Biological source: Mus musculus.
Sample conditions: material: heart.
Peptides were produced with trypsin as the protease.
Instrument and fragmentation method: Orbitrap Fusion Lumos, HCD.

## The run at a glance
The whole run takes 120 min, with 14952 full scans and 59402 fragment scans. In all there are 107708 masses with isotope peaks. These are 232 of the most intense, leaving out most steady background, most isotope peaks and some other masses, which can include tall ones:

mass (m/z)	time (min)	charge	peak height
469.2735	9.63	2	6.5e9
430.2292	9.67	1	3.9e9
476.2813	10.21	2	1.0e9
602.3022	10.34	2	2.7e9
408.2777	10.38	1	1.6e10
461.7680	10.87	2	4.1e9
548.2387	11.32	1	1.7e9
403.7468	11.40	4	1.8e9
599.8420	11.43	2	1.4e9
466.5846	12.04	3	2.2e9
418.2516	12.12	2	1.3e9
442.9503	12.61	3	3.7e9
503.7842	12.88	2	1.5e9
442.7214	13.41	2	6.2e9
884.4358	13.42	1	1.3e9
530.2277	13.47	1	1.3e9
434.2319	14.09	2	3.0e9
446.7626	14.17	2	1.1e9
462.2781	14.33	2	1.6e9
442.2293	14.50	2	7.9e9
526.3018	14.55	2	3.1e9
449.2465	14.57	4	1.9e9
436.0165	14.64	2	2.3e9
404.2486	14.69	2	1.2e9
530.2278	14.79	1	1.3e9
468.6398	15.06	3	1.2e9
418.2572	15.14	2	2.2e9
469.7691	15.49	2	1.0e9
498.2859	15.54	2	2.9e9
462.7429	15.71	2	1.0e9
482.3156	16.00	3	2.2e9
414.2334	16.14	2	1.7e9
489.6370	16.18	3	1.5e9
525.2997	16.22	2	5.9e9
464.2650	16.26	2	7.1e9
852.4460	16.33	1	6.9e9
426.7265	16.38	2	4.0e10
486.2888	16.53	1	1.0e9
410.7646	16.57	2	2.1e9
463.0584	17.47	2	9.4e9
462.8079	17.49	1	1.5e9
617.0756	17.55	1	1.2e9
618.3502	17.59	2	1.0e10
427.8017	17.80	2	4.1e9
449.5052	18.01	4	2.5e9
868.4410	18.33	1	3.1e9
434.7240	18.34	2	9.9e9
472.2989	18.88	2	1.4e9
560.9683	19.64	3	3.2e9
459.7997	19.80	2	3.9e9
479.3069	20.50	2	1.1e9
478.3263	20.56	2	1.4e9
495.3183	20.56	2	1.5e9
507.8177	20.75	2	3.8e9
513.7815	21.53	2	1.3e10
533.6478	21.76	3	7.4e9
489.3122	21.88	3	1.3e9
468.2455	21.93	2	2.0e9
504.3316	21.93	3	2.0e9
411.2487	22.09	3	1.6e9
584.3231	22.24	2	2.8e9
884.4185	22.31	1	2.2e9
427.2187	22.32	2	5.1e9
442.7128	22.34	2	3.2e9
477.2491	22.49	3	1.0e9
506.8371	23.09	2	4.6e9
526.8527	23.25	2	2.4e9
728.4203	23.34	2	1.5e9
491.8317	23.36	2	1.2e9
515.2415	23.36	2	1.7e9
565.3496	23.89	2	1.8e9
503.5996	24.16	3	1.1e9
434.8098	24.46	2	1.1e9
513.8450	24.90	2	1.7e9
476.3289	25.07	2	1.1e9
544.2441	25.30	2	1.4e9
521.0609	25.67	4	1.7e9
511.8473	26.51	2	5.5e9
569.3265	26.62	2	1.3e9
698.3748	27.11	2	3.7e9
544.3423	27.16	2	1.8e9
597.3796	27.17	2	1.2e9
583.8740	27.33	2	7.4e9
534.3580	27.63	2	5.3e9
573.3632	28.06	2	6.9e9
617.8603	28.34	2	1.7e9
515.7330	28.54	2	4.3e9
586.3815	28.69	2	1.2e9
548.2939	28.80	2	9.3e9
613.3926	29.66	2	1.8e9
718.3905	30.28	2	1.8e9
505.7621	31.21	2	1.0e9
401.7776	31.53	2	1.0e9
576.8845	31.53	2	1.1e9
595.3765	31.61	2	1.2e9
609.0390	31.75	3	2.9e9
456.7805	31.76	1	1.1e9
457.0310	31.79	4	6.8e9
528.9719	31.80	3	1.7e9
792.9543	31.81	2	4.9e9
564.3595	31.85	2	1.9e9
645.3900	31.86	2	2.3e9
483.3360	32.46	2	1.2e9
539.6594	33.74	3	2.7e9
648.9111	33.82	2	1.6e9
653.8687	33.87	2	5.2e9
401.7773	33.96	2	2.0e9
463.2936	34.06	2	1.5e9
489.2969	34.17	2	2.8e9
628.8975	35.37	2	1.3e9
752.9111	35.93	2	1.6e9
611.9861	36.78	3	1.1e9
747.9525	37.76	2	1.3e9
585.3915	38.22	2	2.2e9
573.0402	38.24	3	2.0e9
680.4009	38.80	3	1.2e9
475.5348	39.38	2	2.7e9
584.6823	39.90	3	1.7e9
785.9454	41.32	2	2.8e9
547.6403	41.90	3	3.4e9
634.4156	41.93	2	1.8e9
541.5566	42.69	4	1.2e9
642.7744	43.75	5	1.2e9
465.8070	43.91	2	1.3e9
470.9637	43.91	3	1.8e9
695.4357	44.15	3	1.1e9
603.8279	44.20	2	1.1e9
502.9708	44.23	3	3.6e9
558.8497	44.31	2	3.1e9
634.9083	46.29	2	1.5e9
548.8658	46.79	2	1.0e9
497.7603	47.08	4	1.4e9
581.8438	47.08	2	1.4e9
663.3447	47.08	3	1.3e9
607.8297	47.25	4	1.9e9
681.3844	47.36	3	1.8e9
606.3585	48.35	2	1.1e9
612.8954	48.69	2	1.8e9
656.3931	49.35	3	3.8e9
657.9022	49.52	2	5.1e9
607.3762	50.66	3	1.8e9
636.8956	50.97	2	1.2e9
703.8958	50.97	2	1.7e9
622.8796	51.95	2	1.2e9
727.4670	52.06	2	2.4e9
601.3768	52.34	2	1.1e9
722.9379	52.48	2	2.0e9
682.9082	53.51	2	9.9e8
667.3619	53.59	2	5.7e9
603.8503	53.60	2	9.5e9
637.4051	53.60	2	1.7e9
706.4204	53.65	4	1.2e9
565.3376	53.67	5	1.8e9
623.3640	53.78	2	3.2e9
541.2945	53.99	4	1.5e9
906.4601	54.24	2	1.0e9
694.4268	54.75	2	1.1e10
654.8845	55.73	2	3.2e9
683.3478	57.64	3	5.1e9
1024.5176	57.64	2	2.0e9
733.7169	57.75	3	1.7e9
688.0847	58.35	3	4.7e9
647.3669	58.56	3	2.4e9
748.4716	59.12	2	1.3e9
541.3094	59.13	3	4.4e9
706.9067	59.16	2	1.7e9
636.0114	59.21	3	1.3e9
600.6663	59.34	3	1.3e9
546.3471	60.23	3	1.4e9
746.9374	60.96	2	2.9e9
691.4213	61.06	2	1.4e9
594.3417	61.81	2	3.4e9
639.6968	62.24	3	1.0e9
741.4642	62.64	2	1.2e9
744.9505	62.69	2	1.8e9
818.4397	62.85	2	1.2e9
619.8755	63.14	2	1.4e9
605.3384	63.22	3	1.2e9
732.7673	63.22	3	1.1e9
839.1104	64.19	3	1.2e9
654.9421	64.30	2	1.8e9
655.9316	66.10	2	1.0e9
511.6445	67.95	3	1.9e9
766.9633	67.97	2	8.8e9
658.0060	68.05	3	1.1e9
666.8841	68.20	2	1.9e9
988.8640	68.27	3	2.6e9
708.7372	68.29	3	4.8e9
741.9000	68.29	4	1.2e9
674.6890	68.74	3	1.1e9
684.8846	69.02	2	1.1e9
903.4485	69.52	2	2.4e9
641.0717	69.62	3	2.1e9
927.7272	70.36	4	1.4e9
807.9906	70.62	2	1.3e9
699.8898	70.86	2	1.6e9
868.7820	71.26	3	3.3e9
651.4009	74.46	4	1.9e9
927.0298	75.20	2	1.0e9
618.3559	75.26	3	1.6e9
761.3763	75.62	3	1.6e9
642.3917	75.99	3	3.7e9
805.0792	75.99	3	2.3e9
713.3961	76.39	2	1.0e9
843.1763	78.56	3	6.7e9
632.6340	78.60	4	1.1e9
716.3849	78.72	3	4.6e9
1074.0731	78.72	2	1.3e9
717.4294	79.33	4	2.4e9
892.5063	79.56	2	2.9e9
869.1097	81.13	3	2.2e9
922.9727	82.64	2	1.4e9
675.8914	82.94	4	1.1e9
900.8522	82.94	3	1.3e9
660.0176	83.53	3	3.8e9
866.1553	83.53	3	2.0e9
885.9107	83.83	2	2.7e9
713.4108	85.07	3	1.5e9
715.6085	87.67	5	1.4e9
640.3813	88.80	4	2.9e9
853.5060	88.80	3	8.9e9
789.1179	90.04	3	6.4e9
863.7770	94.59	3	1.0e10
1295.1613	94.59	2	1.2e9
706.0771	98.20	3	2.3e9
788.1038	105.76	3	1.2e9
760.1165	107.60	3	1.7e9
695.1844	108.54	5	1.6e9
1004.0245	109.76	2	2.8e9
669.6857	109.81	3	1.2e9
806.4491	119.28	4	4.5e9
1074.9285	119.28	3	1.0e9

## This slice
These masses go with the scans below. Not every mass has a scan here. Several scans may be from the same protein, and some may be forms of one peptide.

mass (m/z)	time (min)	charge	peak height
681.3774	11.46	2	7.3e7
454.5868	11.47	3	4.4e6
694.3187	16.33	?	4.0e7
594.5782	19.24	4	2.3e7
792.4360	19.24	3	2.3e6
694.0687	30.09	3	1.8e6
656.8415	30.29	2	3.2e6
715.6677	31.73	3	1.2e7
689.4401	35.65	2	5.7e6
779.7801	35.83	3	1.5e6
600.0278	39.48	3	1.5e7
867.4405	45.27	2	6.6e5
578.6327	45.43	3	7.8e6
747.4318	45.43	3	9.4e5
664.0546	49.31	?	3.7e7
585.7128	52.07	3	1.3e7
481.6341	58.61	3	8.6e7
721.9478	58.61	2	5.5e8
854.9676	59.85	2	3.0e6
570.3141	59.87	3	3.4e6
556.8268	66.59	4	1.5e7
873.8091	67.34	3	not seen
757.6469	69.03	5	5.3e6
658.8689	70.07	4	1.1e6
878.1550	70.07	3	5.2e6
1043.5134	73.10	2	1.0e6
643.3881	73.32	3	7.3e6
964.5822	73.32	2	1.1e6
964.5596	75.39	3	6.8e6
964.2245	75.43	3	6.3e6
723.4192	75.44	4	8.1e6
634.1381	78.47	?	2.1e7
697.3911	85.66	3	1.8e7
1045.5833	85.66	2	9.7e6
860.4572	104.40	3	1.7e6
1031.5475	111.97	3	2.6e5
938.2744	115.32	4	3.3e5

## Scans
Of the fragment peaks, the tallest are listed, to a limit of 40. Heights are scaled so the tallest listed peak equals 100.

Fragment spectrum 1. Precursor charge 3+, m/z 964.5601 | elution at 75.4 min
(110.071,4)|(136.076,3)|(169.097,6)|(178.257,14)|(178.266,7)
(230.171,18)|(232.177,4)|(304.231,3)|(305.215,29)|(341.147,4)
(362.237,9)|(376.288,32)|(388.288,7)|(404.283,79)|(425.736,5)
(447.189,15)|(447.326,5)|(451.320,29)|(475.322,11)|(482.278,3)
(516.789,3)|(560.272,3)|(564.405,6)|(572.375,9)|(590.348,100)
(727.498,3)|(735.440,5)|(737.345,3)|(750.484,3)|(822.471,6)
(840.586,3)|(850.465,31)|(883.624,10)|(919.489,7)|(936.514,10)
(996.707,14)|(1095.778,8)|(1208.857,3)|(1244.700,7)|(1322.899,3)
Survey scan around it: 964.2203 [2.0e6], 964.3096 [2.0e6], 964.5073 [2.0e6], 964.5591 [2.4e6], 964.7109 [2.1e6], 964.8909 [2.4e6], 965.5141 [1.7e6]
ID: (+304.21)-VPAYDLC(+57.02)SAESANLVLK(+304.21)K(+304.21) via the M+1 peak, 0.99
From: von Willebrand factor A domain-containing protein 5A (Vwa5a, Q99KC8)
Peak identities: {"136.076": "imm. Y", "169.097": "PA internal", "305.215": "whole tag", "376.288": "a(1)", "404.283": "b(1)", "447.189": "PAYD internal", "451.320": "y(1)", "560.272": "PAYDL internal", "572.375": "b(3)", "735.440": "b(4)", "822.471": "a(5)", "850.465": "b(5)", "883.624": "y(2)", "996.707": "y(3)", "1095.778": "y(4)", "1208.857": "y(5)", "1322.899": "y(6)"}

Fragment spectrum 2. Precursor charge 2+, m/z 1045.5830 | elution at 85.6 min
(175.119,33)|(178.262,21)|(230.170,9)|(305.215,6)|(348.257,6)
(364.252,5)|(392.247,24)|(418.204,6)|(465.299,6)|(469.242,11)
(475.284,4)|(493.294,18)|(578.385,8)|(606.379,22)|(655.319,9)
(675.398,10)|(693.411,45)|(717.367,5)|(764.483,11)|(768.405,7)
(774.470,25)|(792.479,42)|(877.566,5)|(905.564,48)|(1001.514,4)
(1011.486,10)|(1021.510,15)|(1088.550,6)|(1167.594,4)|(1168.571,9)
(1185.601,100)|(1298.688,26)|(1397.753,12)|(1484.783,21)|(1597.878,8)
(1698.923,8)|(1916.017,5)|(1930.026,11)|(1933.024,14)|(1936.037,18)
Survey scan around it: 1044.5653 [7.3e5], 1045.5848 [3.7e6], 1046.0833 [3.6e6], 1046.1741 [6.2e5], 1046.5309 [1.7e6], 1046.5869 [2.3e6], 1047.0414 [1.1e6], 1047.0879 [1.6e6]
ID: (+304.21)-STLSVIPSGVQWIQDR, 0.99
From: Sulfide:quinone oxidoreductase, mitochondrial (Sqor, Q9R112)
Peak identities: {"175.119": "y(1)", "305.215": "whole tag", "364.252": "a(1)", "392.247": "b(1)", "418.204": "y(3)", "465.299": "a(2)", "469.242": "PSGVQ internal", "475.284": "b(2)-H2O", "493.294": "b(2)", "578.385": "a(3)", "606.379": "b(3)", "655.319": "PSGVQW internal", "675.398": "b(4)-H2O", "693.411": "b(4)", "717.367": "y(5)", "764.483": "a(5)", "774.470": "b(5)-H2O", "792.479": "b(5)", "877.566": "a(6)", "905.564": "b(6)", "1001.514": "y(8)", "1088.550": "y(9)", "1167.594": "y(10)-H2O", "1168.571": "y(10)-NH3", "1185.601": "y(10)", "1298.688": "y(11)", "1397.753": "y(12)", "1484.783": "y(13)", "1597.878": "y(14)", "1698.923": "y(15)"}

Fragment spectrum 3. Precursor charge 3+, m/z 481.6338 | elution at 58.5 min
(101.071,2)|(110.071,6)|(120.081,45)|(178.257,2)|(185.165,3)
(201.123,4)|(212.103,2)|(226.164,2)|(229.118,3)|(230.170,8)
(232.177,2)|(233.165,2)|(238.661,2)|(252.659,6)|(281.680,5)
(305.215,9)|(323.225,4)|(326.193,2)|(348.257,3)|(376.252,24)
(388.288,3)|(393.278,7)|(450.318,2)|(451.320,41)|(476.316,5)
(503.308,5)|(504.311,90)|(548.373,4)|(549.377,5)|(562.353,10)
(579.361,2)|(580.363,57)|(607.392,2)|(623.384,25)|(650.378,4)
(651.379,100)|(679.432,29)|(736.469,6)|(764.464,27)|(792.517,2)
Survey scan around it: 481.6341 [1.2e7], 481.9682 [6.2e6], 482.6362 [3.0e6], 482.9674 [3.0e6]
ID: (+304.21)-AQFLVEK(+304.21), 0.99
From: Prohibitin-2 (Phb2, O35129)
Peak identities: {"101.071": "imm. Q", "120.081": "imm. F", "201.123": "VE-CO internal", "226.164": "y(1)++", "229.118": "VE internal", "281.680": "y(2)-H2O++", "305.215": "whole tag", "348.257": "a(1)", "376.252": "b(1)", "451.320": "y(1)", "476.316": "a(2)", "504.311": "b(2)", "562.353": "y(2)-H2O", "580.363": "y(2)", "623.384": "a(3)", "651.379": "b(3)", "679.432": "y(3)", "736.469": "a(4)", "764.464": "b(4)", "792.517": "y(4)"}

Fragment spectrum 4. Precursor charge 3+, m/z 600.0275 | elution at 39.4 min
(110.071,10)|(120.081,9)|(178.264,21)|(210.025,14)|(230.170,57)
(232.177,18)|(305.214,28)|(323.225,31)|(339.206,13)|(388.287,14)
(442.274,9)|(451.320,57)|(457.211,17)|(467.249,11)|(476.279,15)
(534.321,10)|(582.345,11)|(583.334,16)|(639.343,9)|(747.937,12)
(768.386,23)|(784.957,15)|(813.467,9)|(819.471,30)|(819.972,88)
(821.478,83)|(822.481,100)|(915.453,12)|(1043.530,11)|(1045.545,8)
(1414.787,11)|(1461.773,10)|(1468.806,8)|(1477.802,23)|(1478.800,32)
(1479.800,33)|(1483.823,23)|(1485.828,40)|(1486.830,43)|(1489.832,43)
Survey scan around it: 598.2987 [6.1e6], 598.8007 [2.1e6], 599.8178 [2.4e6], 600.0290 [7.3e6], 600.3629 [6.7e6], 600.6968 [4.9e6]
ID: (+304.21)-GNYEFK(+304.21)K(+304.21), 0.90
From: ATP-binding cassette sub-family D member 3 (Abcd3, P55096)
Peak identities: {"120.081": "imm. F", "305.214": "whole tag", "451.320": "y(1)", "476.279": "b(2)", "639.343": "b(3)", "768.386": "b(4)", "915.453": "b(5)"}

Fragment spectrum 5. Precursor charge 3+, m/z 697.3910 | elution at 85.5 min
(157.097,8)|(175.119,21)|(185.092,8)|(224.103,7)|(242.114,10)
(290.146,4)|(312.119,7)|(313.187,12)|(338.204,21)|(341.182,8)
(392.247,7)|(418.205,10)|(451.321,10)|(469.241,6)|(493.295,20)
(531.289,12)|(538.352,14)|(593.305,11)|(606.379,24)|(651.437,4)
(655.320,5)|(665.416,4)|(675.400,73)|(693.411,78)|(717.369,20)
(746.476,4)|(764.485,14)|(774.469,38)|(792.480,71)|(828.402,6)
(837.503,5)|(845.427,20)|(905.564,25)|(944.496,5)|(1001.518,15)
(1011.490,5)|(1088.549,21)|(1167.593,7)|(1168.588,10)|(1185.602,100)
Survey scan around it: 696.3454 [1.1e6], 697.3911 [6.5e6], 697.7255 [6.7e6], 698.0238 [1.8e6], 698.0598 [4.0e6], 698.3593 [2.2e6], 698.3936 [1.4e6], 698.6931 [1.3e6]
Same neutral mass as scan 2, in a different charge state and at about the same time. Recurring here: that scan's b(5), b(6), y(1), y(3), y(5), y(8), y(9) and y(10).
ID: (+304.21)-STLSVIPSGVQWIQDR, 0.99
From: Sulfide:quinone oxidoreductase, mitochondrial (Sqor, Q9R112)
Peak identities: {"157.097": "GV internal", "175.119": "y(1)", "185.092": "PS internal", "224.103": "PSG-H2O internal", "242.114": "PSG internal", "290.146": "y(2)", "341.182": "PSGV internal", "392.247": "b(1)", "418.205": "y(3)", "469.241": "PSGVQ internal", "493.295": "b(2)", "531.289": "y(4)", "593.305": "y(10)++", "606.379": "b(3)", "655.320": "PSGVQW internal", "665.416": "a(4)", "675.400": "b(4)-H2O", "693.411": "b(4)", "717.369": "y(5)", "764.485": "a(5)", "774.469": "b(5)-H2O", "792.480": "b(5)", "828.402": "y(6)-NH3", "845.427": "y(6)", "905.564": "b(6)", "944.496": "y(7)", "1001.518": "y(8)", "1088.549": "y(9)", "1167.593": "y(10)-H2O", "1185.602": "y(10)"}

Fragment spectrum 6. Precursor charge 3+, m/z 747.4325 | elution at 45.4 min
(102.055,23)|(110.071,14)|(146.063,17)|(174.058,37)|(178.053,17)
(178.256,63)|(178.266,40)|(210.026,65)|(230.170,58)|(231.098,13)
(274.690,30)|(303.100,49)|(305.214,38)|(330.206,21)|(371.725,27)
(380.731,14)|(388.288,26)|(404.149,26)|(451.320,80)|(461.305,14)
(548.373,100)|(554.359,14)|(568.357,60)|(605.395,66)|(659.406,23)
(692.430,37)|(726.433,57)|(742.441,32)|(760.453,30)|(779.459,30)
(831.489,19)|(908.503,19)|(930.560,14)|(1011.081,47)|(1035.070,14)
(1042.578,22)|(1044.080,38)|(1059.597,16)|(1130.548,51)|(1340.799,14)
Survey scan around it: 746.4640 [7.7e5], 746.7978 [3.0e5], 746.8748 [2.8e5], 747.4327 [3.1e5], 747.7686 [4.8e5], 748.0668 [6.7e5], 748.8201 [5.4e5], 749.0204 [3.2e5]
ID: (+304.21)-AAALEAM(+15.99)K(+304.21)DYTK(+304.21), 0.90
From: Stress-induced-phosphoprotein 1 (Stip1, Q60864)
Peak identities: {"102.055": "imm. E", "305.214": "whole tag", "451.320": "y(1)", "742.441": "b(5)-H2O", "760.453": "b(5)", "831.489": "b(6)"}

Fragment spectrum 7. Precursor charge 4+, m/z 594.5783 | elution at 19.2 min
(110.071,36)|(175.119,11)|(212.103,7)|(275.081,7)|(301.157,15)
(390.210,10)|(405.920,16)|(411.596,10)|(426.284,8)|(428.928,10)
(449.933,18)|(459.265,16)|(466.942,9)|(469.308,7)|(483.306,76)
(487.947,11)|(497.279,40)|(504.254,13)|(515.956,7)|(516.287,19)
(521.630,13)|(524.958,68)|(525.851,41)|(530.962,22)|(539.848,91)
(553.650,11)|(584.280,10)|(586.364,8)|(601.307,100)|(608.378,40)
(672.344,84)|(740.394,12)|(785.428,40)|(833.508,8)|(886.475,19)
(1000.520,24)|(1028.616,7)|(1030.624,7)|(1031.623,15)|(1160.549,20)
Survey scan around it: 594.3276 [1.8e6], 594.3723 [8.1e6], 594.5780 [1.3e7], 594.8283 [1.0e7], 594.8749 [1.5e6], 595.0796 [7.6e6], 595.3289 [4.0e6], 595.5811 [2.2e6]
ID: (+304.21)-K(+304.21)NNIHC(+57.02)NTIAPNAGSR, 0.99
From: Peroxisomal multifunctional enzyme type 2 (Hsd17b4, P51660)
Peak identities: {"110.071": "imm. H", "175.119": "y(1)", "212.103": "PN internal", "275.081": "C(+57.02)N internal", "301.157": "y(6)++", "390.210": "y(4)", "405.920": "b(5)+++", "426.284": "b(2)++", "459.265": "b(6)+++", "483.306": "b(3)++", "497.279": "b(7)+++", "504.254": "y(5)", "530.962": "b(8)+++", "539.848": "b(4)++", "584.280": "y(6)-NH3", "601.307": "y(6)", "608.378": "b(5)++", "672.344": "y(7)", "785.428": "y(8)", "886.475": "y(9)", "1000.520": "y(10)", "1160.549": "y(11)"}

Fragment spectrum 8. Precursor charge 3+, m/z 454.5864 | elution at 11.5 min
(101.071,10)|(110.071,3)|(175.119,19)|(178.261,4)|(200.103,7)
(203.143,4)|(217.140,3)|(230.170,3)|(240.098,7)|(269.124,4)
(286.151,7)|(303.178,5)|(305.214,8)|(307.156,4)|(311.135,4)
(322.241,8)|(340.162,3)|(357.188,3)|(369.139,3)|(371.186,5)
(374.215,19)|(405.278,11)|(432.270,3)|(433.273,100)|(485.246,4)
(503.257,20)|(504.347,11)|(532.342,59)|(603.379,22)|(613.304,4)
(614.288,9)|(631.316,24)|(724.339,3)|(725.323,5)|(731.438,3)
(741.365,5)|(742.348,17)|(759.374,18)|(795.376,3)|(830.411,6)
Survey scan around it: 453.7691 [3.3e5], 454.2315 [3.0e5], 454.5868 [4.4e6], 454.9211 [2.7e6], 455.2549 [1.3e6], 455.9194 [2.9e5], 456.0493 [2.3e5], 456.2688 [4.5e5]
ID: (+304.21)-QVAQQEAQR, 0.99
From: Prohibitin-2 (Phb2, O35129)
Peak identities: {"101.071": "imm. Q", "175.119": "y(1)", "200.103": "AQ internal", "286.151": "y(2)-NH3", "303.178": "y(2)", "305.214": "whole tag", "307.156": "y(5)-H2O++", "357.188": "y(3)-NH3", "371.186": "y(6)-H2O++", "374.215": "y(3)", "405.278": "a(1)", "433.273": "b(1)", "485.246": "y(4)-H2O", "503.257": "y(4)", "504.347": "a(2)", "532.342": "b(2)", "603.379": "b(3)", "613.304": "y(5)-H2O", "614.288": "y(5)-NH3", "631.316": "y(5)", "731.438": "b(4)", "741.365": "y(6)-H2O", "742.348": "y(6)-NH3", "759.374": "y(6)", "830.411": "y(7)"}

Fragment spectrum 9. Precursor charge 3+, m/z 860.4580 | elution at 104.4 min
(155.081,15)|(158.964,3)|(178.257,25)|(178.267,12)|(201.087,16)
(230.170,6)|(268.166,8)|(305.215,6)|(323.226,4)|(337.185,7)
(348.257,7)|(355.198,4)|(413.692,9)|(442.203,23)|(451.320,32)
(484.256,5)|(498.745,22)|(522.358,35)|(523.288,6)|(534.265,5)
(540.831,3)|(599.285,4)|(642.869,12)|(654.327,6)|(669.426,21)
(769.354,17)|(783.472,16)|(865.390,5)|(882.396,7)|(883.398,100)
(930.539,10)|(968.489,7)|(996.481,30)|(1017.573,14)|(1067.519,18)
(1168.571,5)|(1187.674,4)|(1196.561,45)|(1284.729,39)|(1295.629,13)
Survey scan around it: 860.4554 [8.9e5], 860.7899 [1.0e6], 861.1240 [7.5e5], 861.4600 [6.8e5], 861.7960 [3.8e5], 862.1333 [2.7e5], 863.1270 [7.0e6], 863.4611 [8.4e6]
ID: (+304.21)-SMMN(+0.98)GGLAEVPGLSFNFAK(+304.21), 0.99
From: Peroxisomal multifunctional enzyme type 2 (Hsd17b4, P51660)
Peak identities: {"155.081": "PG internal", "201.087": "AE internal", "268.166": "PGL internal", "305.215": "whole tag", "355.198": "PGLS internal", "451.320": "y(1)", "522.358": "y(2)", "523.288": "b(2)", "642.869": "y(9)++", "654.327": "b(3)", "669.426": "y(3)", "769.354": "b(4)", "783.472": "y(4)", "865.390": "b(6)-H2O", "883.398": "b(6)", "930.539": "y(5)", "968.489": "a(7)", "996.481": "b(7)", "1017.573": "y(6)", "1067.519": "b(8)", "1168.571": "a(9)", "1187.674": "y(8)", "1196.561": "b(9)", "1284.729": "y(9)", "1295.629": "b(10)"}

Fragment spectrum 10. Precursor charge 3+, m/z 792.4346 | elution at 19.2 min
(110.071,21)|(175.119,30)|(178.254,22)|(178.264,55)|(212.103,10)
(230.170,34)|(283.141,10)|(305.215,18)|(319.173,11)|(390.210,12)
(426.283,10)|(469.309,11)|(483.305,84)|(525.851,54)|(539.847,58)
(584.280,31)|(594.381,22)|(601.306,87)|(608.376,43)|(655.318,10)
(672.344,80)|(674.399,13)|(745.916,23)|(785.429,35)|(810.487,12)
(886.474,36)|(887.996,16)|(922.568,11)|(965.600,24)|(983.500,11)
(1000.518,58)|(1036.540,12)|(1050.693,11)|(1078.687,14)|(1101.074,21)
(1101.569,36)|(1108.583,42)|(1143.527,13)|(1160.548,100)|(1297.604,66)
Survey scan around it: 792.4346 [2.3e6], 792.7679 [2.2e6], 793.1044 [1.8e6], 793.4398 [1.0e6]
The same neutral mass as scan 7, in a different charge state and at about the same time. The peaks in common include that scan's y(1), y(4), y(6), y(7), y(8), y(9), y(10) and y(11).
ID: (+304.21)-K(+304.21)NNIHC(+57.02)NTIAPNAGSR, 0.99
From: Peroxisomal multifunctional enzyme type 2 (Hsd17b4, P51660)
Peak identities: {"110.071": "imm. H", "175.119": "y(1)", "212.103": "PN internal", "283.141": "APN internal", "305.215": "whole tag", "319.173": "y(3)", "390.210": "y(4)", "426.283": "b(2)++", "483.305": "b(3)++", "539.847": "b(4)++", "584.280": "y(6)-NH3", "601.306": "y(6)", "608.376": "b(5)++", "655.318": "y(7)-NH3", "672.344": "y(7)", "785.429": "y(8)", "886.474": "y(9)", "887.996": "b(10)++", "965.600": "b(3)", "983.500": "y(10)-NH3", "1000.518": "y(10)", "1050.693": "a(4)", "1078.687": "b(4)", "1143.527": "y(11)-NH3", "1160.548": "y(11)", "1297.604": "y(12)"}

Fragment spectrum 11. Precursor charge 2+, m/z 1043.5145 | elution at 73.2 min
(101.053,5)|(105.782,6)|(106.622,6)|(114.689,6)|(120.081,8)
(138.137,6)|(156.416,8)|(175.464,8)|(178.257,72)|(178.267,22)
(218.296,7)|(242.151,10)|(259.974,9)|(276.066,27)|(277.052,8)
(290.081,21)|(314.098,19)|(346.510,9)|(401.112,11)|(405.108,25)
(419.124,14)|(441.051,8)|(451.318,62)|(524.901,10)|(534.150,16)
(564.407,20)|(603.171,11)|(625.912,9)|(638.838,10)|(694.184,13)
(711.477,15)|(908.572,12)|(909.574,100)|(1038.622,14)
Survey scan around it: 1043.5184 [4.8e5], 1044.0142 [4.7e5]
ID: DC(+57.02)EEC(+57.02)IQLEPTFIK(+304.21), 0.99
From: Stress-induced-phosphoprotein 1 (Stip1, Q60864)
Peak identities: {"120.081": "imm. F", "242.151": "IQ internal", "276.066": "b(2)", "290.081": "C(+57.02)E internal", "401.112": "C(+57.02)EE-H2O internal", "405.108": "b(3)", "419.124": "C(+57.02)EE internal", "451.318": "y(1)", "534.150": "b(4)", "564.407": "y(2)", "694.184": "b(5)", "711.477": "y(3)", "909.574": "y(5)", "1038.622": "y(6)"}

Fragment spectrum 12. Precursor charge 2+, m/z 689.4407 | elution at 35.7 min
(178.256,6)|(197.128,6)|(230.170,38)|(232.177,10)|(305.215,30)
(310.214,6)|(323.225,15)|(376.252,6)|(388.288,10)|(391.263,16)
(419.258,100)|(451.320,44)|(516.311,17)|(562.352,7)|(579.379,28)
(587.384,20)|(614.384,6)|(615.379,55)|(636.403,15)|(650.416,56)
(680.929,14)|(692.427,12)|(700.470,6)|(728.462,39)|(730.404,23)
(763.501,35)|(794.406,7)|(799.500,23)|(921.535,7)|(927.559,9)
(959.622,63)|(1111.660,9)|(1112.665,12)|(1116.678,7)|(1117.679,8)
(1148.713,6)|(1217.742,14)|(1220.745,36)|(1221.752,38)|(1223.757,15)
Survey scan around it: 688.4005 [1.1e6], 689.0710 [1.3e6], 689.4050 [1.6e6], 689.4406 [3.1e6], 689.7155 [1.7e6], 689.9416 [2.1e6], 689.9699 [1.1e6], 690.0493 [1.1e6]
ID: (+304.21)-NPVIAQK(+304.21), 0.99
From: Stress-induced-phosphoprotein 1 (Stip1, Q60864)
Peak identities: {"197.128": "PV internal", "305.215": "whole tag", "310.214": "PVI internal", "391.263": "a(1)", "419.258": "b(1)", "451.320": "y(1)", "516.311": "b(2)", "562.352": "y(2)-NH3", "579.379": "y(2)", "587.384": "a(3)", "615.379": "b(3)", "650.416": "y(3)", "680.929": "precursor-NH3++", "700.470": "a(4)", "728.462": "b(4)", "763.501": "y(4)", "799.500": "b(5)", "927.559": "b(6)", "959.622": "y(6)"}

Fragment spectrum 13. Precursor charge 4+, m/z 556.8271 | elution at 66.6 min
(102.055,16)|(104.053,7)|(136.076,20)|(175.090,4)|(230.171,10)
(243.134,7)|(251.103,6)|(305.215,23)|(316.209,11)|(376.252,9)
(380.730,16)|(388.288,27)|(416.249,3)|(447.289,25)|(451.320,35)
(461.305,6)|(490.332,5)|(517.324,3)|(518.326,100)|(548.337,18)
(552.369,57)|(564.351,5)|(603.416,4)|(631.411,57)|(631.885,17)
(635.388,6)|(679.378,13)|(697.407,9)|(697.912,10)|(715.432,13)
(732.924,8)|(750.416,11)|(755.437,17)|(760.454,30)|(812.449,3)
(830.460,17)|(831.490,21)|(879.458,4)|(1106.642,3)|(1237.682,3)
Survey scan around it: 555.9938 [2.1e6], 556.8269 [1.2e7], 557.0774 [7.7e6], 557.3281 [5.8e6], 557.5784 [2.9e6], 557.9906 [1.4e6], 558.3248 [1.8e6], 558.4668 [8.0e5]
Against scan 6, the neutral mass is about 16.00 Da lighter. Shared peaks include that scan's b(5), b(6) and y(1).
ID: (+304.21)-AAALEAMK(+304.21)DYTK(+304.21), 0.99
From: Stress-induced-phosphoprotein 1 (Stip1, Q60864)
Peak identities: {"102.055": "imm. E", "104.053": "imm. M", "136.076": "imm. Y", "243.134": "LE internal", "305.215": "whole tag", "376.252": "b(1)", "447.289": "b(2)", "451.320": "y(1)", "490.332": "a(3)", "518.326": "b(3)", "548.337": "K(+304.21)D internal", "552.369": "y(2)", "564.351": "MK(+304.21) internal", "603.416": "a(4)", "631.411": "b(4)", "631.885": "y(5)++", "635.388": "AMK(+304.21) internal", "679.378": "MK(+304.21)D internal", "697.407": "y(6)++", "697.912": "y(6)++ 13C", "715.432": "y(3)", "732.924": "y(7)++", "750.416": "AMK(+304.21)D internal", "755.437": "b(9)++", "760.454": "b(5)", "812.449": "y(4)-H2O", "830.460": "y(4)", "831.490": "b(6)"}

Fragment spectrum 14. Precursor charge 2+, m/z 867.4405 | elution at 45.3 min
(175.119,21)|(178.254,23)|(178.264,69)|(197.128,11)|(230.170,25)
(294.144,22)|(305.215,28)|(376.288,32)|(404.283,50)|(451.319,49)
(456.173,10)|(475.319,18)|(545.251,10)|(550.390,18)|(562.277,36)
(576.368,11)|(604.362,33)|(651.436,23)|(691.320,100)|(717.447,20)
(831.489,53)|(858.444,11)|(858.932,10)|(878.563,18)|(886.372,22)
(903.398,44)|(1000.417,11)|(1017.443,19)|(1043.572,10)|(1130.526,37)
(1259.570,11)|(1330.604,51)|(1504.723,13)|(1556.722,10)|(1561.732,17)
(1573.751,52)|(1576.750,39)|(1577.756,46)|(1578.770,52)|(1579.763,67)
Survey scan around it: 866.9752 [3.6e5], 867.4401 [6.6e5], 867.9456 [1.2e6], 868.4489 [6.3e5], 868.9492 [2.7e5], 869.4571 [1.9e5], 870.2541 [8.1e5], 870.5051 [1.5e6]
ID: (+304.21)-VAELNPDENC(+57.02)IR, 0.90
From: Sulfide:quinone oxidoreductase, mitochondrial (Sqor, Q9R112)
Peak identities: {"175.119": "y(1)", "305.215": "whole tag", "376.288": "a(1)", "404.283": "b(1)", "456.173": "NPDE internal", "475.319": "b(2)", "545.251": "y(4)-NH3", "562.277": "y(4)", "576.368": "a(3)", "604.362": "b(3)", "691.320": "y(5)", "717.447": "b(4)", "831.489": "b(5)", "858.444": "precursor-H2O++", "858.932": "precursor-NH3++", "886.372": "y(7)-NH3", "903.398": "y(7)", "1000.417": "y(8)-NH3", "1017.443": "y(8)", "1043.572": "b(7)", "1130.526": "y(9)", "1259.570": "y(10)", "1330.604": "y(11)"}

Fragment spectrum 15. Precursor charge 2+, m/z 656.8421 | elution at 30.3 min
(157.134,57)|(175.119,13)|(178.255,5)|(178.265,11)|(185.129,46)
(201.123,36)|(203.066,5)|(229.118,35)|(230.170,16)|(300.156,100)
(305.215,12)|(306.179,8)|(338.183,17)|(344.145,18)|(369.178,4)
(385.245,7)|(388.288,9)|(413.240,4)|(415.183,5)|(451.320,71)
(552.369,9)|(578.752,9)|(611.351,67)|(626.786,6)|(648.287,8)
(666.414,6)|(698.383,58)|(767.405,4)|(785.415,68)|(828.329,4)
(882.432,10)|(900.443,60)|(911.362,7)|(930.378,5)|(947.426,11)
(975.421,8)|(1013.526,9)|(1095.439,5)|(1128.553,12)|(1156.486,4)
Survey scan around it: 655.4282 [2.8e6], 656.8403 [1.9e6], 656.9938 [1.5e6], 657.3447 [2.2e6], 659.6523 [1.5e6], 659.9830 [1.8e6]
ID: ALDLDSSC(+57.02)K(+304.21), 0.99
From: Stress-induced-phosphoprotein 1 (Stip1, Q60864)
Peak identities: {"157.134": "a(2)", "185.129": "b(2)", "201.123": "LD-CO internal", "203.066": "DS internal", "229.118": "LD internal", "300.156": "b(3)", "305.215": "whole tag", "344.145": "DLD internal", "385.245": "a(4)", "413.240": "b(4)", "451.320": "y(1)", "611.351": "y(2)", "698.383": "y(3)", "767.405": "y(4)-H2O", "785.415": "y(4)", "882.432": "y(5)-H2O", "900.443": "y(5)", "1013.526": "y(6)", "1128.553": "y(7)"}

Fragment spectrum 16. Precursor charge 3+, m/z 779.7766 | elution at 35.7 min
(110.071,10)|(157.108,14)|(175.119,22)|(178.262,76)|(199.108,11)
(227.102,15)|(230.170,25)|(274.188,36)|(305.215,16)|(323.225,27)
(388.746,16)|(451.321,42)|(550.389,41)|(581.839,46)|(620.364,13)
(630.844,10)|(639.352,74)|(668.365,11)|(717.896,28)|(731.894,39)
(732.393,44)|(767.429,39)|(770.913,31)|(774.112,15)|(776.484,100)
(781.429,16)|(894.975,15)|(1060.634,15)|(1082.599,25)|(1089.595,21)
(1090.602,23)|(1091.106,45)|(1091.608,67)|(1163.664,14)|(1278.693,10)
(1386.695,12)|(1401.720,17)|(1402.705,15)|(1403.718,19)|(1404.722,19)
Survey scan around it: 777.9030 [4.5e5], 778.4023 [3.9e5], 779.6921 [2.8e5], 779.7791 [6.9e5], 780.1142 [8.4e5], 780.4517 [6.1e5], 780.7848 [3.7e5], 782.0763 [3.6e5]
ID: RPLRPQVVTDDGQVPEVK(+304.21), 0.90
From: Adipocyte plasma membrane-associated protein (Apmap, Q9D7N9)
Peak identities: {"175.119": "b(3)-H2O++", "199.108": "PE-CO internal", "227.102": "PE internal", "305.215": "whole tag", "388.746": "y(4)++", "451.321": "y(1)", "550.389": "y(2)", "581.839": "b(10)++", "630.844": "b(11)-NH3++", "639.352": "b(11)++", "731.894": "b(13)++", "732.393": "b(13)++ 13C", "776.484": "y(4)", "781.429": "b(14)++", "1060.634": "y(7)", "1082.599": "y(17)-NH3++", "1091.106": "y(17)++", "1091.608": "y(17)++ 13C"}

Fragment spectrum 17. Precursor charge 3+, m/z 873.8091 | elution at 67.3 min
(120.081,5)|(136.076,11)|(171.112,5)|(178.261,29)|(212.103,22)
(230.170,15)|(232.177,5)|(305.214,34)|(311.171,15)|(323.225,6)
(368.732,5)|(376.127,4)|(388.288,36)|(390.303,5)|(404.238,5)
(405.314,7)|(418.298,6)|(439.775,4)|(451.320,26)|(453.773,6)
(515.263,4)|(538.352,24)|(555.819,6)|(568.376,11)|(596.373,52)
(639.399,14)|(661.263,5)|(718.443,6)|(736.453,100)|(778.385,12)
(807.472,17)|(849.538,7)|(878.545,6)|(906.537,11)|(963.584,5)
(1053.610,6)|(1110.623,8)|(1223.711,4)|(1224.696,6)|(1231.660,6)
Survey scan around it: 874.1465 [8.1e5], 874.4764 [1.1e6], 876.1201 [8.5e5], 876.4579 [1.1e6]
ID: K(+304.21)YPNVFGIGDC(+57.02)TNLPTSK(+304.21), 0.98
From: Sulfide:quinone oxidoreductase, mitochondrial (Sqor, Q9R112)
Peak identities: {"120.081": "imm. F", "136.076": "imm. Y", "171.112": "GI internal", "212.103": "PN internal", "305.214": "whole tag", "311.171": "PNV internal", "368.732": "y(4)++", "376.127": "C(+57.02)TN internal", "404.238": "b(4)++", "405.314": "a(1)", "451.320": "y(1)", "453.773": "b(5)++", "515.263": "PNVFG internal", "538.352": "y(2)", "555.819": "b(7)++", "568.376": "a(2)", "596.373": "b(2)", "639.399": "y(3)", "718.443": "y(4)-H2O", "736.453": "y(4)", "807.472": "b(4)", "849.538": "y(5)", "878.545": "a(5)", "906.537": "b(5)", "963.584": "y(6)", "1053.610": "b(6)", "1110.623": "b(7)", "1223.711": "b(8)"}

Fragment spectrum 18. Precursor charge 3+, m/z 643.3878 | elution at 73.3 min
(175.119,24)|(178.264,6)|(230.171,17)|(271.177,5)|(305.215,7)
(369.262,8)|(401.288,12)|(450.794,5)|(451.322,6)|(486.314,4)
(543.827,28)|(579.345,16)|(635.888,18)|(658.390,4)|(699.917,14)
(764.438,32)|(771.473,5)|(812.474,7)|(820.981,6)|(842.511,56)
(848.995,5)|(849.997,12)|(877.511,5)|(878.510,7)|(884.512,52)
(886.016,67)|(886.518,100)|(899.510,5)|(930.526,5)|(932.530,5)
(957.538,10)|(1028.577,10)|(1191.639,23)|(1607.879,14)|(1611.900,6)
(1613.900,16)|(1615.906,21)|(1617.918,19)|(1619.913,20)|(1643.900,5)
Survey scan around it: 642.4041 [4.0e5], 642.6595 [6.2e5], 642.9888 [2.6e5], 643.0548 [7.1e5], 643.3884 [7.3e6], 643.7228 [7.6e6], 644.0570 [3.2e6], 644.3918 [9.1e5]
ID: (+304.21)-K(+304.21)YADALQEIIR, 0.99
From: Sulfide:quinone oxidoreductase, mitochondrial (Sqor, Q9R112)
Peak identities: {"175.119": "y(1)", "271.177": "y(2)-NH3", "305.215": "whole tag", "369.262": "b(1)++", "401.288": "y(3)", "450.794": "b(2)++", "486.314": "b(3)++", "543.827": "b(4)++", "579.345": "b(5)++", "635.888": "b(6)++", "658.390": "y(5)", "699.917": "b(7)++", "764.438": "b(8)++", "771.473": "y(6)", "812.474": "b(9)-NH3++", "820.981": "b(9)++", "842.511": "y(7)", "957.538": "y(8)", "1028.577": "y(9)", "1191.639": "y(10)"}

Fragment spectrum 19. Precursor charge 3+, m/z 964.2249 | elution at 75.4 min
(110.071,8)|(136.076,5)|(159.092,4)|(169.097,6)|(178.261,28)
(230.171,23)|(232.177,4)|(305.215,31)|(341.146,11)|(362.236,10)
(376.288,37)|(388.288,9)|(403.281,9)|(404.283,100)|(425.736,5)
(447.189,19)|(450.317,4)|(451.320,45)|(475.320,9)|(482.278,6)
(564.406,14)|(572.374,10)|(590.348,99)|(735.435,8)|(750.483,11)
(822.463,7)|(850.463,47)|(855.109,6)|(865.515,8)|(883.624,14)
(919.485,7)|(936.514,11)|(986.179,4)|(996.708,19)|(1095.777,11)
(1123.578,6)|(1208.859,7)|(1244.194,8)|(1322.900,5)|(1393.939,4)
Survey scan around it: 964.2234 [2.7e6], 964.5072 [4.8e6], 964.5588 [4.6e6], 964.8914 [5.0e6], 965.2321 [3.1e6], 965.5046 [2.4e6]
ID: (+304.21)-VPAYDLC(+57.02)SAESANLVLK(+304.21)K(+304.21), 0.99
From: von Willebrand factor A domain-containing protein 5A (Vwa5a, Q99KC8)
Peak identities: {"136.076": "imm. Y", "169.097": "PA internal", "305.215": "whole tag", "376.288": "a(1)", "404.283": "b(1)", "447.189": "PAYD internal", "451.320": "y(1)", "572.374": "b(3)", "735.435": "b(4)", "850.463": "b(5)", "883.624": "y(2)", "996.708": "y(3)", "1095.777": "y(4)", "1123.578": "b(7)", "1208.859": "y(5)", "1244.194": "y(17)++", "1322.900": "y(6)", "1393.939": "y(7)"}

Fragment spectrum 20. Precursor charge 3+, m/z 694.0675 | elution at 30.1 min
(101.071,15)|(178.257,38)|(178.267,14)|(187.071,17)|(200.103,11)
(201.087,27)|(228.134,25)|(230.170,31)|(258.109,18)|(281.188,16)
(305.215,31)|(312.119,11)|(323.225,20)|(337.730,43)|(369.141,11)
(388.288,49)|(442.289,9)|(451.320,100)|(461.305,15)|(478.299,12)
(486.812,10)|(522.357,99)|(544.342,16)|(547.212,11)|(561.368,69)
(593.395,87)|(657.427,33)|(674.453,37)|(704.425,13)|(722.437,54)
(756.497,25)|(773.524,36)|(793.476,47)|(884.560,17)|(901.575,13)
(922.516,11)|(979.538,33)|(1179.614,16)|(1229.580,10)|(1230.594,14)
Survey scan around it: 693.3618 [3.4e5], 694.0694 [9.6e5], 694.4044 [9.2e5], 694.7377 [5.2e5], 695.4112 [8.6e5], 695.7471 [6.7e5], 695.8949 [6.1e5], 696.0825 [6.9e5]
ID: QK(+304.21)IVQAEGEAEAAK(+304.21), 0.99
From: Prohibitin-2 (Phb2, O35129)
Peak identities: {"101.071": "a(1)", "187.071": "EG internal", "200.103": "QA internal", "201.087": "AE internal", "228.134": "VQ internal", "258.109": "AEG internal", "281.188": "b(2)++", "305.215": "whole tag", "337.730": "b(3)++", "442.289": "b(5)-H2O++", "451.320": "y(1)", "478.299": "b(6)-NH3++", "486.812": "b(6)++", "522.357": "y(2)", "544.342": "b(2)-NH3", "561.368": "b(2)", "593.395": "y(3)", "657.427": "b(3)-NH3", "674.453": "b(3)", "704.425": "y(4)-H2O", "722.437": "y(4)", "756.497": "b(4)-NH3", "773.524": "b(4)", "793.476": "y(5)", "884.560": "b(5)-NH3", "901.575": "b(5)", "922.516": "y(6)", "979.538": "y(7)", "1179.614": "y(9)"}

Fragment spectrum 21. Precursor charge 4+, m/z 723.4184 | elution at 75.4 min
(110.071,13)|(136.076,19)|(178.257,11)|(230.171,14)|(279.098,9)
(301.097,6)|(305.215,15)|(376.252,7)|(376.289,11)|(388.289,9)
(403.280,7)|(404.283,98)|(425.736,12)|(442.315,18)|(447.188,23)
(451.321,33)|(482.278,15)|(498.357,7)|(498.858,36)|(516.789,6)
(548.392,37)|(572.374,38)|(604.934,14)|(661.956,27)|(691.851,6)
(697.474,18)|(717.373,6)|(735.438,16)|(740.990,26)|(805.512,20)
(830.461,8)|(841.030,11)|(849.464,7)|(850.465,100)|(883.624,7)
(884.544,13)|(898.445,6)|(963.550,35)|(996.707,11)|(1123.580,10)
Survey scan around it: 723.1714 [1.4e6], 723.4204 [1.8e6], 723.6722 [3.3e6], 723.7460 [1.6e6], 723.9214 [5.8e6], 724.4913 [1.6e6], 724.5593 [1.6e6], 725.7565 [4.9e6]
Same neutral mass as scan 19, in a different charge state and at about the same time. The peaks in common include that scan's b(1), b(3), b(4), b(5), b(7), y(1), y(2) and y(3).
ID: (+304.21)-VPAYDLC(+57.02)SAESANLVLK(+304.21)K(+304.21), 0.99
From: von Willebrand factor A domain-containing protein 5A (Vwa5a, Q99KC8)
Peak identities: {"136.076": "imm. Y", "279.098": "YD internal", "305.215": "whole tag", "376.289": "a(1)", "404.283": "b(1)", "442.315": "y(2)++", "447.188": "PAYD internal", "451.321": "y(1)", "498.858": "y(3)++", "548.392": "y(4)++", "572.374": "b(3)", "604.934": "y(5)++", "661.956": "y(6)++", "697.474": "y(7)++", "735.438": "b(4)", "740.990": "y(8)++", "805.512": "y(9)++", "841.030": "y(10)++", "850.465": "b(5)", "883.624": "y(2)", "884.544": "y(11)++", "963.550": "b(6)", "996.707": "y(3)", "1123.580": "b(7)"}

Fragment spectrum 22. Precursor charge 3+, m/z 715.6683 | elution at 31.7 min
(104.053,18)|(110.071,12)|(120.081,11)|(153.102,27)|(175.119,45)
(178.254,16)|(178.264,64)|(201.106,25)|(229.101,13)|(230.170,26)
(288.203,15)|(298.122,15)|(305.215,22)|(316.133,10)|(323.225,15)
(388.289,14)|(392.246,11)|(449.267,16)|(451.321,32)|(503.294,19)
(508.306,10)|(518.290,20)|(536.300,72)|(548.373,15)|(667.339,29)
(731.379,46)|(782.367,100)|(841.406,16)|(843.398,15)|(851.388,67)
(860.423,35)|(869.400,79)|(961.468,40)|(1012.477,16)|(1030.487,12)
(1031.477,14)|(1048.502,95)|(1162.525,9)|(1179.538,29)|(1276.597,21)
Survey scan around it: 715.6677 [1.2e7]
ID: (+304.21)-SGSMDSPMSTENNSQLR, 0.99
From: von Willebrand factor A domain-containing protein 5A (Vwa5a, Q99KC8)
Peak identities: {"104.053": "imm. M", "175.119": "y(1)", "201.106": "PM-CO internal", "229.101": "PM internal", "288.203": "y(2)", "298.122": "SPM-H2O internal", "305.215": "whole tag", "316.133": "SPM internal", "392.246": "b(1)", "449.267": "b(2)", "503.294": "y(4)", "508.306": "a(3)", "518.290": "b(3)-H2O", "536.300": "b(3)", "667.339": "b(4)", "731.379": "y(6)", "782.367": "b(5)", "841.406": "a(6)", "843.398": "y(7)-NH3", "851.388": "b(6)-H2O", "860.423": "y(7)", "869.400": "b(6)", "961.468": "y(8)", "1030.487": "y(9)-H2O", "1031.477": "y(9)-NH3", "1048.502": "y(9)", "1162.525": "y(10)-NH3", "1179.538": "y(10)", "1276.597": "y(11)"}

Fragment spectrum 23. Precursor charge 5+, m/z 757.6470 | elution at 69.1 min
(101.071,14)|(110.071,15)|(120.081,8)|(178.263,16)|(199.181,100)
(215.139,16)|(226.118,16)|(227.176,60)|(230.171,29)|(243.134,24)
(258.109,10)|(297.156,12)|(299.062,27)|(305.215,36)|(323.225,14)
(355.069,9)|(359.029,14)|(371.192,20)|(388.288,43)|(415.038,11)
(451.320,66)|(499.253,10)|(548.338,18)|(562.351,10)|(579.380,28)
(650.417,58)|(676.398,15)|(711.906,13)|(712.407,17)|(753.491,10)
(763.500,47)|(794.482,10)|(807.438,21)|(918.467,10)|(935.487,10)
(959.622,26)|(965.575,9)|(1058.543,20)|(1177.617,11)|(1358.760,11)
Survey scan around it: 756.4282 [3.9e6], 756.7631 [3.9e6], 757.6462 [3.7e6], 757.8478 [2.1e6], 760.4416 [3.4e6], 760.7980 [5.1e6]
Relative to scan 12, this peptide measures about 2406.33 Da heavier. The peaks in common include scan 12's y(1), y(2), y(3), y(4) and y(6).
ID: LILEQMQK(+304.21)DPQALSEHLK(+304.21)NPVIAQK(+304.21), 0.90
From: Stress-induced-phosphoprotein 1 (Stip1, Q60864)
Peak identities: {"101.071": "imm. Q", "110.071": "imm. H", "199.181": "a(2)", "215.139": "LE-CO internal", "226.118": "PQ internal", "227.176": "b(2)", "243.134": "LE internal", "258.109": "EQ internal", "297.156": "PQA internal", "305.215": "whole tag", "371.192": "LEQ internal", "451.320": "y(1)", "548.338": "K(+304.21)D internal", "562.351": "y(2)-NH3", "579.380": "y(2)", "650.417": "y(3)", "676.398": "QK(+304.21)D internal", "753.491": "y(8)++", "763.500": "y(4)", "794.482": "y(16)+++", "807.438": "MQK(+304.21)D internal", "959.622": "y(6)"}

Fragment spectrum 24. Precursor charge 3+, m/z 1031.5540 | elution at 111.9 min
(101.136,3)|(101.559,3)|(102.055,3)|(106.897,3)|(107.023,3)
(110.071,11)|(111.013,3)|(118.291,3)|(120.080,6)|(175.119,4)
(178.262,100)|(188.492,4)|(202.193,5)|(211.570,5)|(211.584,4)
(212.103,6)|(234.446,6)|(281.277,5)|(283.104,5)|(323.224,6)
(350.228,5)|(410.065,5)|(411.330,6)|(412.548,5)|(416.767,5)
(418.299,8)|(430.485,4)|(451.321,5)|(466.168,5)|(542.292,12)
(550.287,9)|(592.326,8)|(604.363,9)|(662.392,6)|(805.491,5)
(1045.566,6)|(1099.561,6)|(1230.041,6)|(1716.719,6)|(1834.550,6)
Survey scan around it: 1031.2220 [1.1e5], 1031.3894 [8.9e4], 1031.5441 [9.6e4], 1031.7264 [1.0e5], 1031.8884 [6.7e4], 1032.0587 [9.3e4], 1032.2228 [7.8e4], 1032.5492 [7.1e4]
ID: not identified

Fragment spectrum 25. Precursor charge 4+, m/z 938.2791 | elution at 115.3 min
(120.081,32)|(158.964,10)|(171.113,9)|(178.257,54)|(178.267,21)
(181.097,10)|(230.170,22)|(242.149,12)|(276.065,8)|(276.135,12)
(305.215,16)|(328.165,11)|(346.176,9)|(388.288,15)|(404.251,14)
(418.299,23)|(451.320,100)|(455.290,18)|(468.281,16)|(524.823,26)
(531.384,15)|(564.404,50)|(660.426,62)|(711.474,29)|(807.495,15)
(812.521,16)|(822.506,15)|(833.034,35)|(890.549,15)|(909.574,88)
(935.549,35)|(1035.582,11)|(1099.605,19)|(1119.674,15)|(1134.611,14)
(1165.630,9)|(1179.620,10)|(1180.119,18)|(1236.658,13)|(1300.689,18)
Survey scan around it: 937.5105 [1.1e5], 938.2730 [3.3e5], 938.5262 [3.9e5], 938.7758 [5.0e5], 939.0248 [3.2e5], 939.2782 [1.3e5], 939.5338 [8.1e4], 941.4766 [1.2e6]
Relative to scan 11, the neutral mass is about 1664.07 Da heavier. Recurring here: scan 11's y(1), y(2), y(3) and y(5).
ID: (+304.21)-LLEFQLALK(+304.21)DC(+57.02)EEC(+57.02)IQLEPTFIK(+304.21), 0.90
From: Stress-induced-phosphoprotein 1 (Stip1, Q60864)
Peak identities: {"120.081": "imm. F", "242.149": "QL internal", "276.065": "DC(+57.02) internal", "276.135": "FQ internal", "305.215": "whole tag", "328.165": "PTF-H2O internal", "346.176": "PTF internal", "418.299": "b(1)", "451.320": "y(1)", "455.290": "y(5)++", "531.384": "b(2)", "564.404": "y(2)", "660.426": "b(3)", "711.474": "y(3)", "807.495": "b(4)", "812.521": "y(4)", "833.034": "b(9)++", "890.549": "b(10)++", "909.574": "y(5)", "935.549": "b(5)", "1099.605": "b(13)++", "1119.674": "b(7)", "1179.620": "b(14)++", "1180.119": "b(14)++ 13C"}

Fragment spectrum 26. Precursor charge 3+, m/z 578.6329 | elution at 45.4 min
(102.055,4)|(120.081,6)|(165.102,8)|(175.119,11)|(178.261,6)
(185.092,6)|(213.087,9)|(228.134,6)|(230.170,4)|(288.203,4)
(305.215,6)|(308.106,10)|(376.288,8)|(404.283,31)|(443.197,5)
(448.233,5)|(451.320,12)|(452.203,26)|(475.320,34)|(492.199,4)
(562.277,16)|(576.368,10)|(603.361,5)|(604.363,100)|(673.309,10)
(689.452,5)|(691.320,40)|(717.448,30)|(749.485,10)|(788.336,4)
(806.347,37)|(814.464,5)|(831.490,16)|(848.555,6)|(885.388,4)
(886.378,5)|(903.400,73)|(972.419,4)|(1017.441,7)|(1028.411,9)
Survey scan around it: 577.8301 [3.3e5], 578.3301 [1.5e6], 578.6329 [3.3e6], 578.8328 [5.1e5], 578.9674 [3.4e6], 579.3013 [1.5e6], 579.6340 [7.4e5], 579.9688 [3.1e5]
Same neutral mass as scan 14, in a different charge state and at about the same time. Recurring here: that scan's b(3), b(4), b(5), y(1), y(4), y(5), y(7) and y(8).
ID: (+304.21)-VAELNPDENC(+57.02)IR, 0.99
From: Sulfide:quinone oxidoreductase, mitochondrial (Sqor, Q9R112)
Peak identities: {"102.055": "imm. E", "175.119": "y(1)", "185.092": "PD-CO internal", "213.087": "PD internal", "228.134": "LN internal", "288.203": "y(2)", "305.215": "whole tag", "376.288": "a(1)", "404.283": "b(1)", "443.197": "y(7)-H2O++", "448.233": "y(3)", "452.203": "y(7)++", "475.320": "b(2)", "562.277": "y(4)", "576.368": "a(3)", "604.363": "b(3)", "673.309": "y(5)-H2O", "689.452": "a(4)", "691.320": "y(5)", "717.448": "b(4)", "788.336": "y(6)-H2O", "806.347": "y(6)", "814.464": "b(5)-NH3", "831.490": "b(5)", "885.388": "y(7)-H2O", "886.378": "y(7)-NH3", "903.400": "y(7)", "1017.441": "y(8)"}

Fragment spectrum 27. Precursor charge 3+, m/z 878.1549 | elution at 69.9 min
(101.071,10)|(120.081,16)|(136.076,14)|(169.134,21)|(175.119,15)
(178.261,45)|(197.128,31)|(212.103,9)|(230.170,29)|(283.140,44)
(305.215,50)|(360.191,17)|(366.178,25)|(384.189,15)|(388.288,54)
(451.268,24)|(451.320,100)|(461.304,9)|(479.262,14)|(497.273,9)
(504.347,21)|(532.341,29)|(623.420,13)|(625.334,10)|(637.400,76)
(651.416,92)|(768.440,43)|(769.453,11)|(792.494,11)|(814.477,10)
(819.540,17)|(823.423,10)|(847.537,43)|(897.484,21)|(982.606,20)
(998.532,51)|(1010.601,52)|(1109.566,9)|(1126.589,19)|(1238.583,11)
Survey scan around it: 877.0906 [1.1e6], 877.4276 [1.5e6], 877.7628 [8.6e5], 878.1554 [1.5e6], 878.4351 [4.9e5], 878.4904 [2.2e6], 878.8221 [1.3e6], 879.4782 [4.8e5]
ID: FAK(+304.21)PVYPGQTLQTEMWK(+304.21), 0.99
From: Peroxisomal multifunctional enzyme type 2 (Hsd17b4, P51660)
Peak identities: {"101.071": "imm. Q", "120.081": "imm. F", "136.076": "imm. Y", "169.134": "PV-CO internal", "197.128": "PV internal", "283.140": "PGQ internal", "305.215": "whole tag", "360.191": "PVY internal", "384.189": "PGQT internal", "451.320": "y(1)", "497.273": "PGQTL internal", "504.347": "AK(+304.21) internal", "623.420": "a(3)", "625.334": "PGQTLQ internal", "637.400": "y(2)", "651.416": "b(3)", "768.440": "y(3)", "792.494": "K(+304.21)PVY internal", "819.540": "a(5)", "847.537": "b(5)", "897.484": "y(4)", "982.606": "a(6)", "998.532": "y(5)", "1010.601": "b(6)", "1109.566": "y(6)-NH3", "1126.589": "y(6)"}

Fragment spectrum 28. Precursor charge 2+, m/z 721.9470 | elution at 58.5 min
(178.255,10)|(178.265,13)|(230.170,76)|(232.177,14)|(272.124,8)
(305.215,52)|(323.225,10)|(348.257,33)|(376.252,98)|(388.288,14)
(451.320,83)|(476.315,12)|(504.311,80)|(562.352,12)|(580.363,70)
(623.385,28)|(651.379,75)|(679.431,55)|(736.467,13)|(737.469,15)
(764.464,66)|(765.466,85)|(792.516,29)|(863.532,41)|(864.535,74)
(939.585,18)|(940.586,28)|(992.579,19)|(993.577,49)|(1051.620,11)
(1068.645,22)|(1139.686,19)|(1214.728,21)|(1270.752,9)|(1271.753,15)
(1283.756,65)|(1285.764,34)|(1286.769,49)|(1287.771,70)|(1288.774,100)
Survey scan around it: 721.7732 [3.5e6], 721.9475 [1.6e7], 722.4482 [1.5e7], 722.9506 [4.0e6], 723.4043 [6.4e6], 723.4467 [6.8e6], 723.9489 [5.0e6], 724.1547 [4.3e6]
Same neutral mass as scan 3, at another charge and at about the same time. Shared peaks include that scan's b(1), b(2), b(3), b(4), y(1), y(2), y(3) and y(4).
ID: (+304.21)-AQFLVEK(+304.21), 0.99
From: Prohibitin-2 (Phb2, O35129)
Peak identities: {"305.215": "whole tag", "348.257": "a(1)", "376.252": "b(1)", "451.320": "y(1)", "476.315": "a(2)", "504.311": "b(2)", "562.352": "y(2)-H2O", "580.363": "y(2)", "623.385": "a(3)", "651.379": "b(3)", "679.431": "y(3)", "736.467": "a(4)", "764.464": "b(4)", "792.516": "y(4)", "863.532": "b(5)", "939.585": "y(5)", "992.579": "b(6)"}

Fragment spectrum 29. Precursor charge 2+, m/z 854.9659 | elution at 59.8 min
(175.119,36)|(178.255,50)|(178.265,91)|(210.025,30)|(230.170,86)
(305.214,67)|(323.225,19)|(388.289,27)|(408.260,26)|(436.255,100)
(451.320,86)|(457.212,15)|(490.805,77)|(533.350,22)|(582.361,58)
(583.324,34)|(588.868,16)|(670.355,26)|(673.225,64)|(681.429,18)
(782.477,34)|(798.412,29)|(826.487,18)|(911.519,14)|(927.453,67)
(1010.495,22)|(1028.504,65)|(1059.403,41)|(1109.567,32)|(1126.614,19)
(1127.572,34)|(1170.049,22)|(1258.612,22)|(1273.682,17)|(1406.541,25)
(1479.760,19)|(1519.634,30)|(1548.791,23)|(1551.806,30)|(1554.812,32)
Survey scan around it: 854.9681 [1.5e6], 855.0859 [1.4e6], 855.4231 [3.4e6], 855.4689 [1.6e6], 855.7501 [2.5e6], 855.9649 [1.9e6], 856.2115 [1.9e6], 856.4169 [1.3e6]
ID: (+304.21)-MFSQETVMK(+304.21), 0.99
From: Adipocyte plasma membrane-associated protein (Apmap, Q9D7N9)
Peak identities: {"305.214": "whole tag", "408.260": "a(1)", "436.255": "b(1)", "451.320": "y(1)", "582.361": "y(2)", "583.324": "b(2)", "670.355": "b(3)", "681.429": "y(3)", "782.477": "y(4)", "798.412": "b(4)", "911.519": "y(5)", "927.453": "b(5)", "1010.495": "b(6)-H2O", "1028.504": "b(6)", "1109.567": "b(7)-H2O", "1126.614": "y(7)", "1127.572": "b(7)", "1258.612": "b(8)", "1273.682": "y(8)"}

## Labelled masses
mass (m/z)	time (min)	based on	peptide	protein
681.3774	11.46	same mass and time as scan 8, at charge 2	(+304.21)-QVAQQEAQR	Phb2
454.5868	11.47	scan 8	(+304.21)-QVAQQEAQR	Phb2
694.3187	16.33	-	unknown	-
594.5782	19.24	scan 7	(+304.21)-K(+304.21)NNIHC(+57.02)NTIAPNAGSR	Hsd17b4
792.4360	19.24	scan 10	(+304.21)-K(+304.21)NNIHC(+57.02)NTIAPNAGSR	Hsd17b4
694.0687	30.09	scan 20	QK(+304.21)IVQAEGEAEAAK(+304.21)	Phb2
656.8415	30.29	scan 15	ALDLDSSC(+57.02)K(+304.21)	Stip1
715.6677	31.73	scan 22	(+304.21)-SGSMDSPMSTENNSQLR	Vwa5a
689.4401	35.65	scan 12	(+304.21)-NPVIAQK(+304.21)	Stip1
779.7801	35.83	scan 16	RPLRPQVVTDDGQVPEVK(+304.21)	Apmap
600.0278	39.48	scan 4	(+304.21)-GNYEFK(+304.21)K(+304.21)	Abcd3
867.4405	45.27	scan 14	(+304.21)-VAELNPDENC(+57.02)IR	Sqor
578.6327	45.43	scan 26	(+304.21)-VAELNPDENC(+57.02)IR	Sqor
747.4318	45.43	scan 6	(+304.21)-AAALEAM(+15.99)K(+304.21)DYTK(+304.21)	Stip1
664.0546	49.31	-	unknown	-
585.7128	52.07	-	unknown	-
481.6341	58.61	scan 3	(+304.21)-AQFLVEK(+304.21)	Phb2
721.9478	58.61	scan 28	(+304.21)-AQFLVEK(+304.21)	Phb2
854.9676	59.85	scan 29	(+304.21)-MFSQETVMK(+304.21)	Apmap
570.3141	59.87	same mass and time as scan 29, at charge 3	(+304.21)-MFSQETVMK(+304.21)	Apmap
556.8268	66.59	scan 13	(+304.21)-AAALEAMK(+304.21)DYTK(+304.21)	Stip1
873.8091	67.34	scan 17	K(+304.21)YPNVFGIGDC(+57.02)TNLPTSK(+304.21)	Sqor
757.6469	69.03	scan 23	LILEQMQK(+304.21)DPQALSEHLK(+304.21)NPVIAQK(+304.21)	Stip1
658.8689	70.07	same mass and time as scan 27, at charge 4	FAK(+304.21)PVYPGQTLQTEMWK(+304.21)	Hsd17b4
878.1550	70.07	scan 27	FAK(+304.21)PVYPGQTLQTEMWK(+304.21)	Hsd17b4
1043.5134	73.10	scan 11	DC(+57.02)EEC(+57.02)IQLEPTFIK(+304.21)	Stip1
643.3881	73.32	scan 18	(+304.21)-K(+304.21)YADALQEIIR	Sqor
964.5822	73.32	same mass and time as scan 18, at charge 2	(+304.21)-K(+304.21)YADALQEIIR	Sqor
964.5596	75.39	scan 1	(+304.21)-VPAYDLC(+57.02)SAESANLVLK(+304.21)K(+304.21) via the M+1 peak	Vwa5a
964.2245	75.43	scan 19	(+304.21)-VPAYDLC(+57.02)SAESANLVLK(+304.21)K(+304.21)	Vwa5a
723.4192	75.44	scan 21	(+304.21)-VPAYDLC(+57.02)SAESANLVLK(+304.21)K(+304.21)	Vwa5a
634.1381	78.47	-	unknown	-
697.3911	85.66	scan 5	(+304.21)-STLSVIPSGVQWIQDR	Sqor
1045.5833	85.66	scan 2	(+304.21)-STLSVIPSGVQWIQDR	Sqor
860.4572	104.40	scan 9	(+304.21)-SMMN(+0.98)GGLAEVPGLSFNFAK(+304.21)	Hsd17b4
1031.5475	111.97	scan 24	unknown	-
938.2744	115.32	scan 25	(+304.21)-LLEFQLALK(+304.21)DC(+57.02)EEC(+57.02)IQLEPTFIK(+304.21)	Stip1

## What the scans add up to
- Scans 1, 19, 21 and 22: 2 peptides of von Willebrand factor A domain-containing protein 5A (Vwa5a, Q99KC8). These scans cover residues 289-305 and 639-656 of its 793 residues.
- Scans 2, 5, 14, 17, 18 and 26: 4 peptides of Sulfide:quinone oxidoreductase, mitochondrial (Sqor, Q9R112). These scans cover residues 102-129, 241-251 and 327-344 of its 450 residues.
- Scans 3, 8, 20 and 28: 3 peptides of Prohibitin-2 (Phb2, O35129). These scans cover residues 201-216 and 223-236 of its 299 residues.
- Scans 6, 11, 12, 13, 15, 23 and 25: 6 peptides of Stress-induced-phosphoprotein 1 (Stip1, Q60864). These scans cover residues 407-429, 435-446, 454-462 and 506-530 of its 543 residues.
- Scans 7, 9, 10 and 27: 3 peptides of Peroxisomal multifunctional enzyme type 2 (Hsd17b4, P51660). These scans cover residues 184-199, 384-402 and 562-578 of its 735 residues.
- Scans 16 and 29: 2 peptides of Adipocyte plasma membrane-associated protein (Apmap, Q9D7N9). These scans cover residues 11-28 and 347-355 of its 415 residues.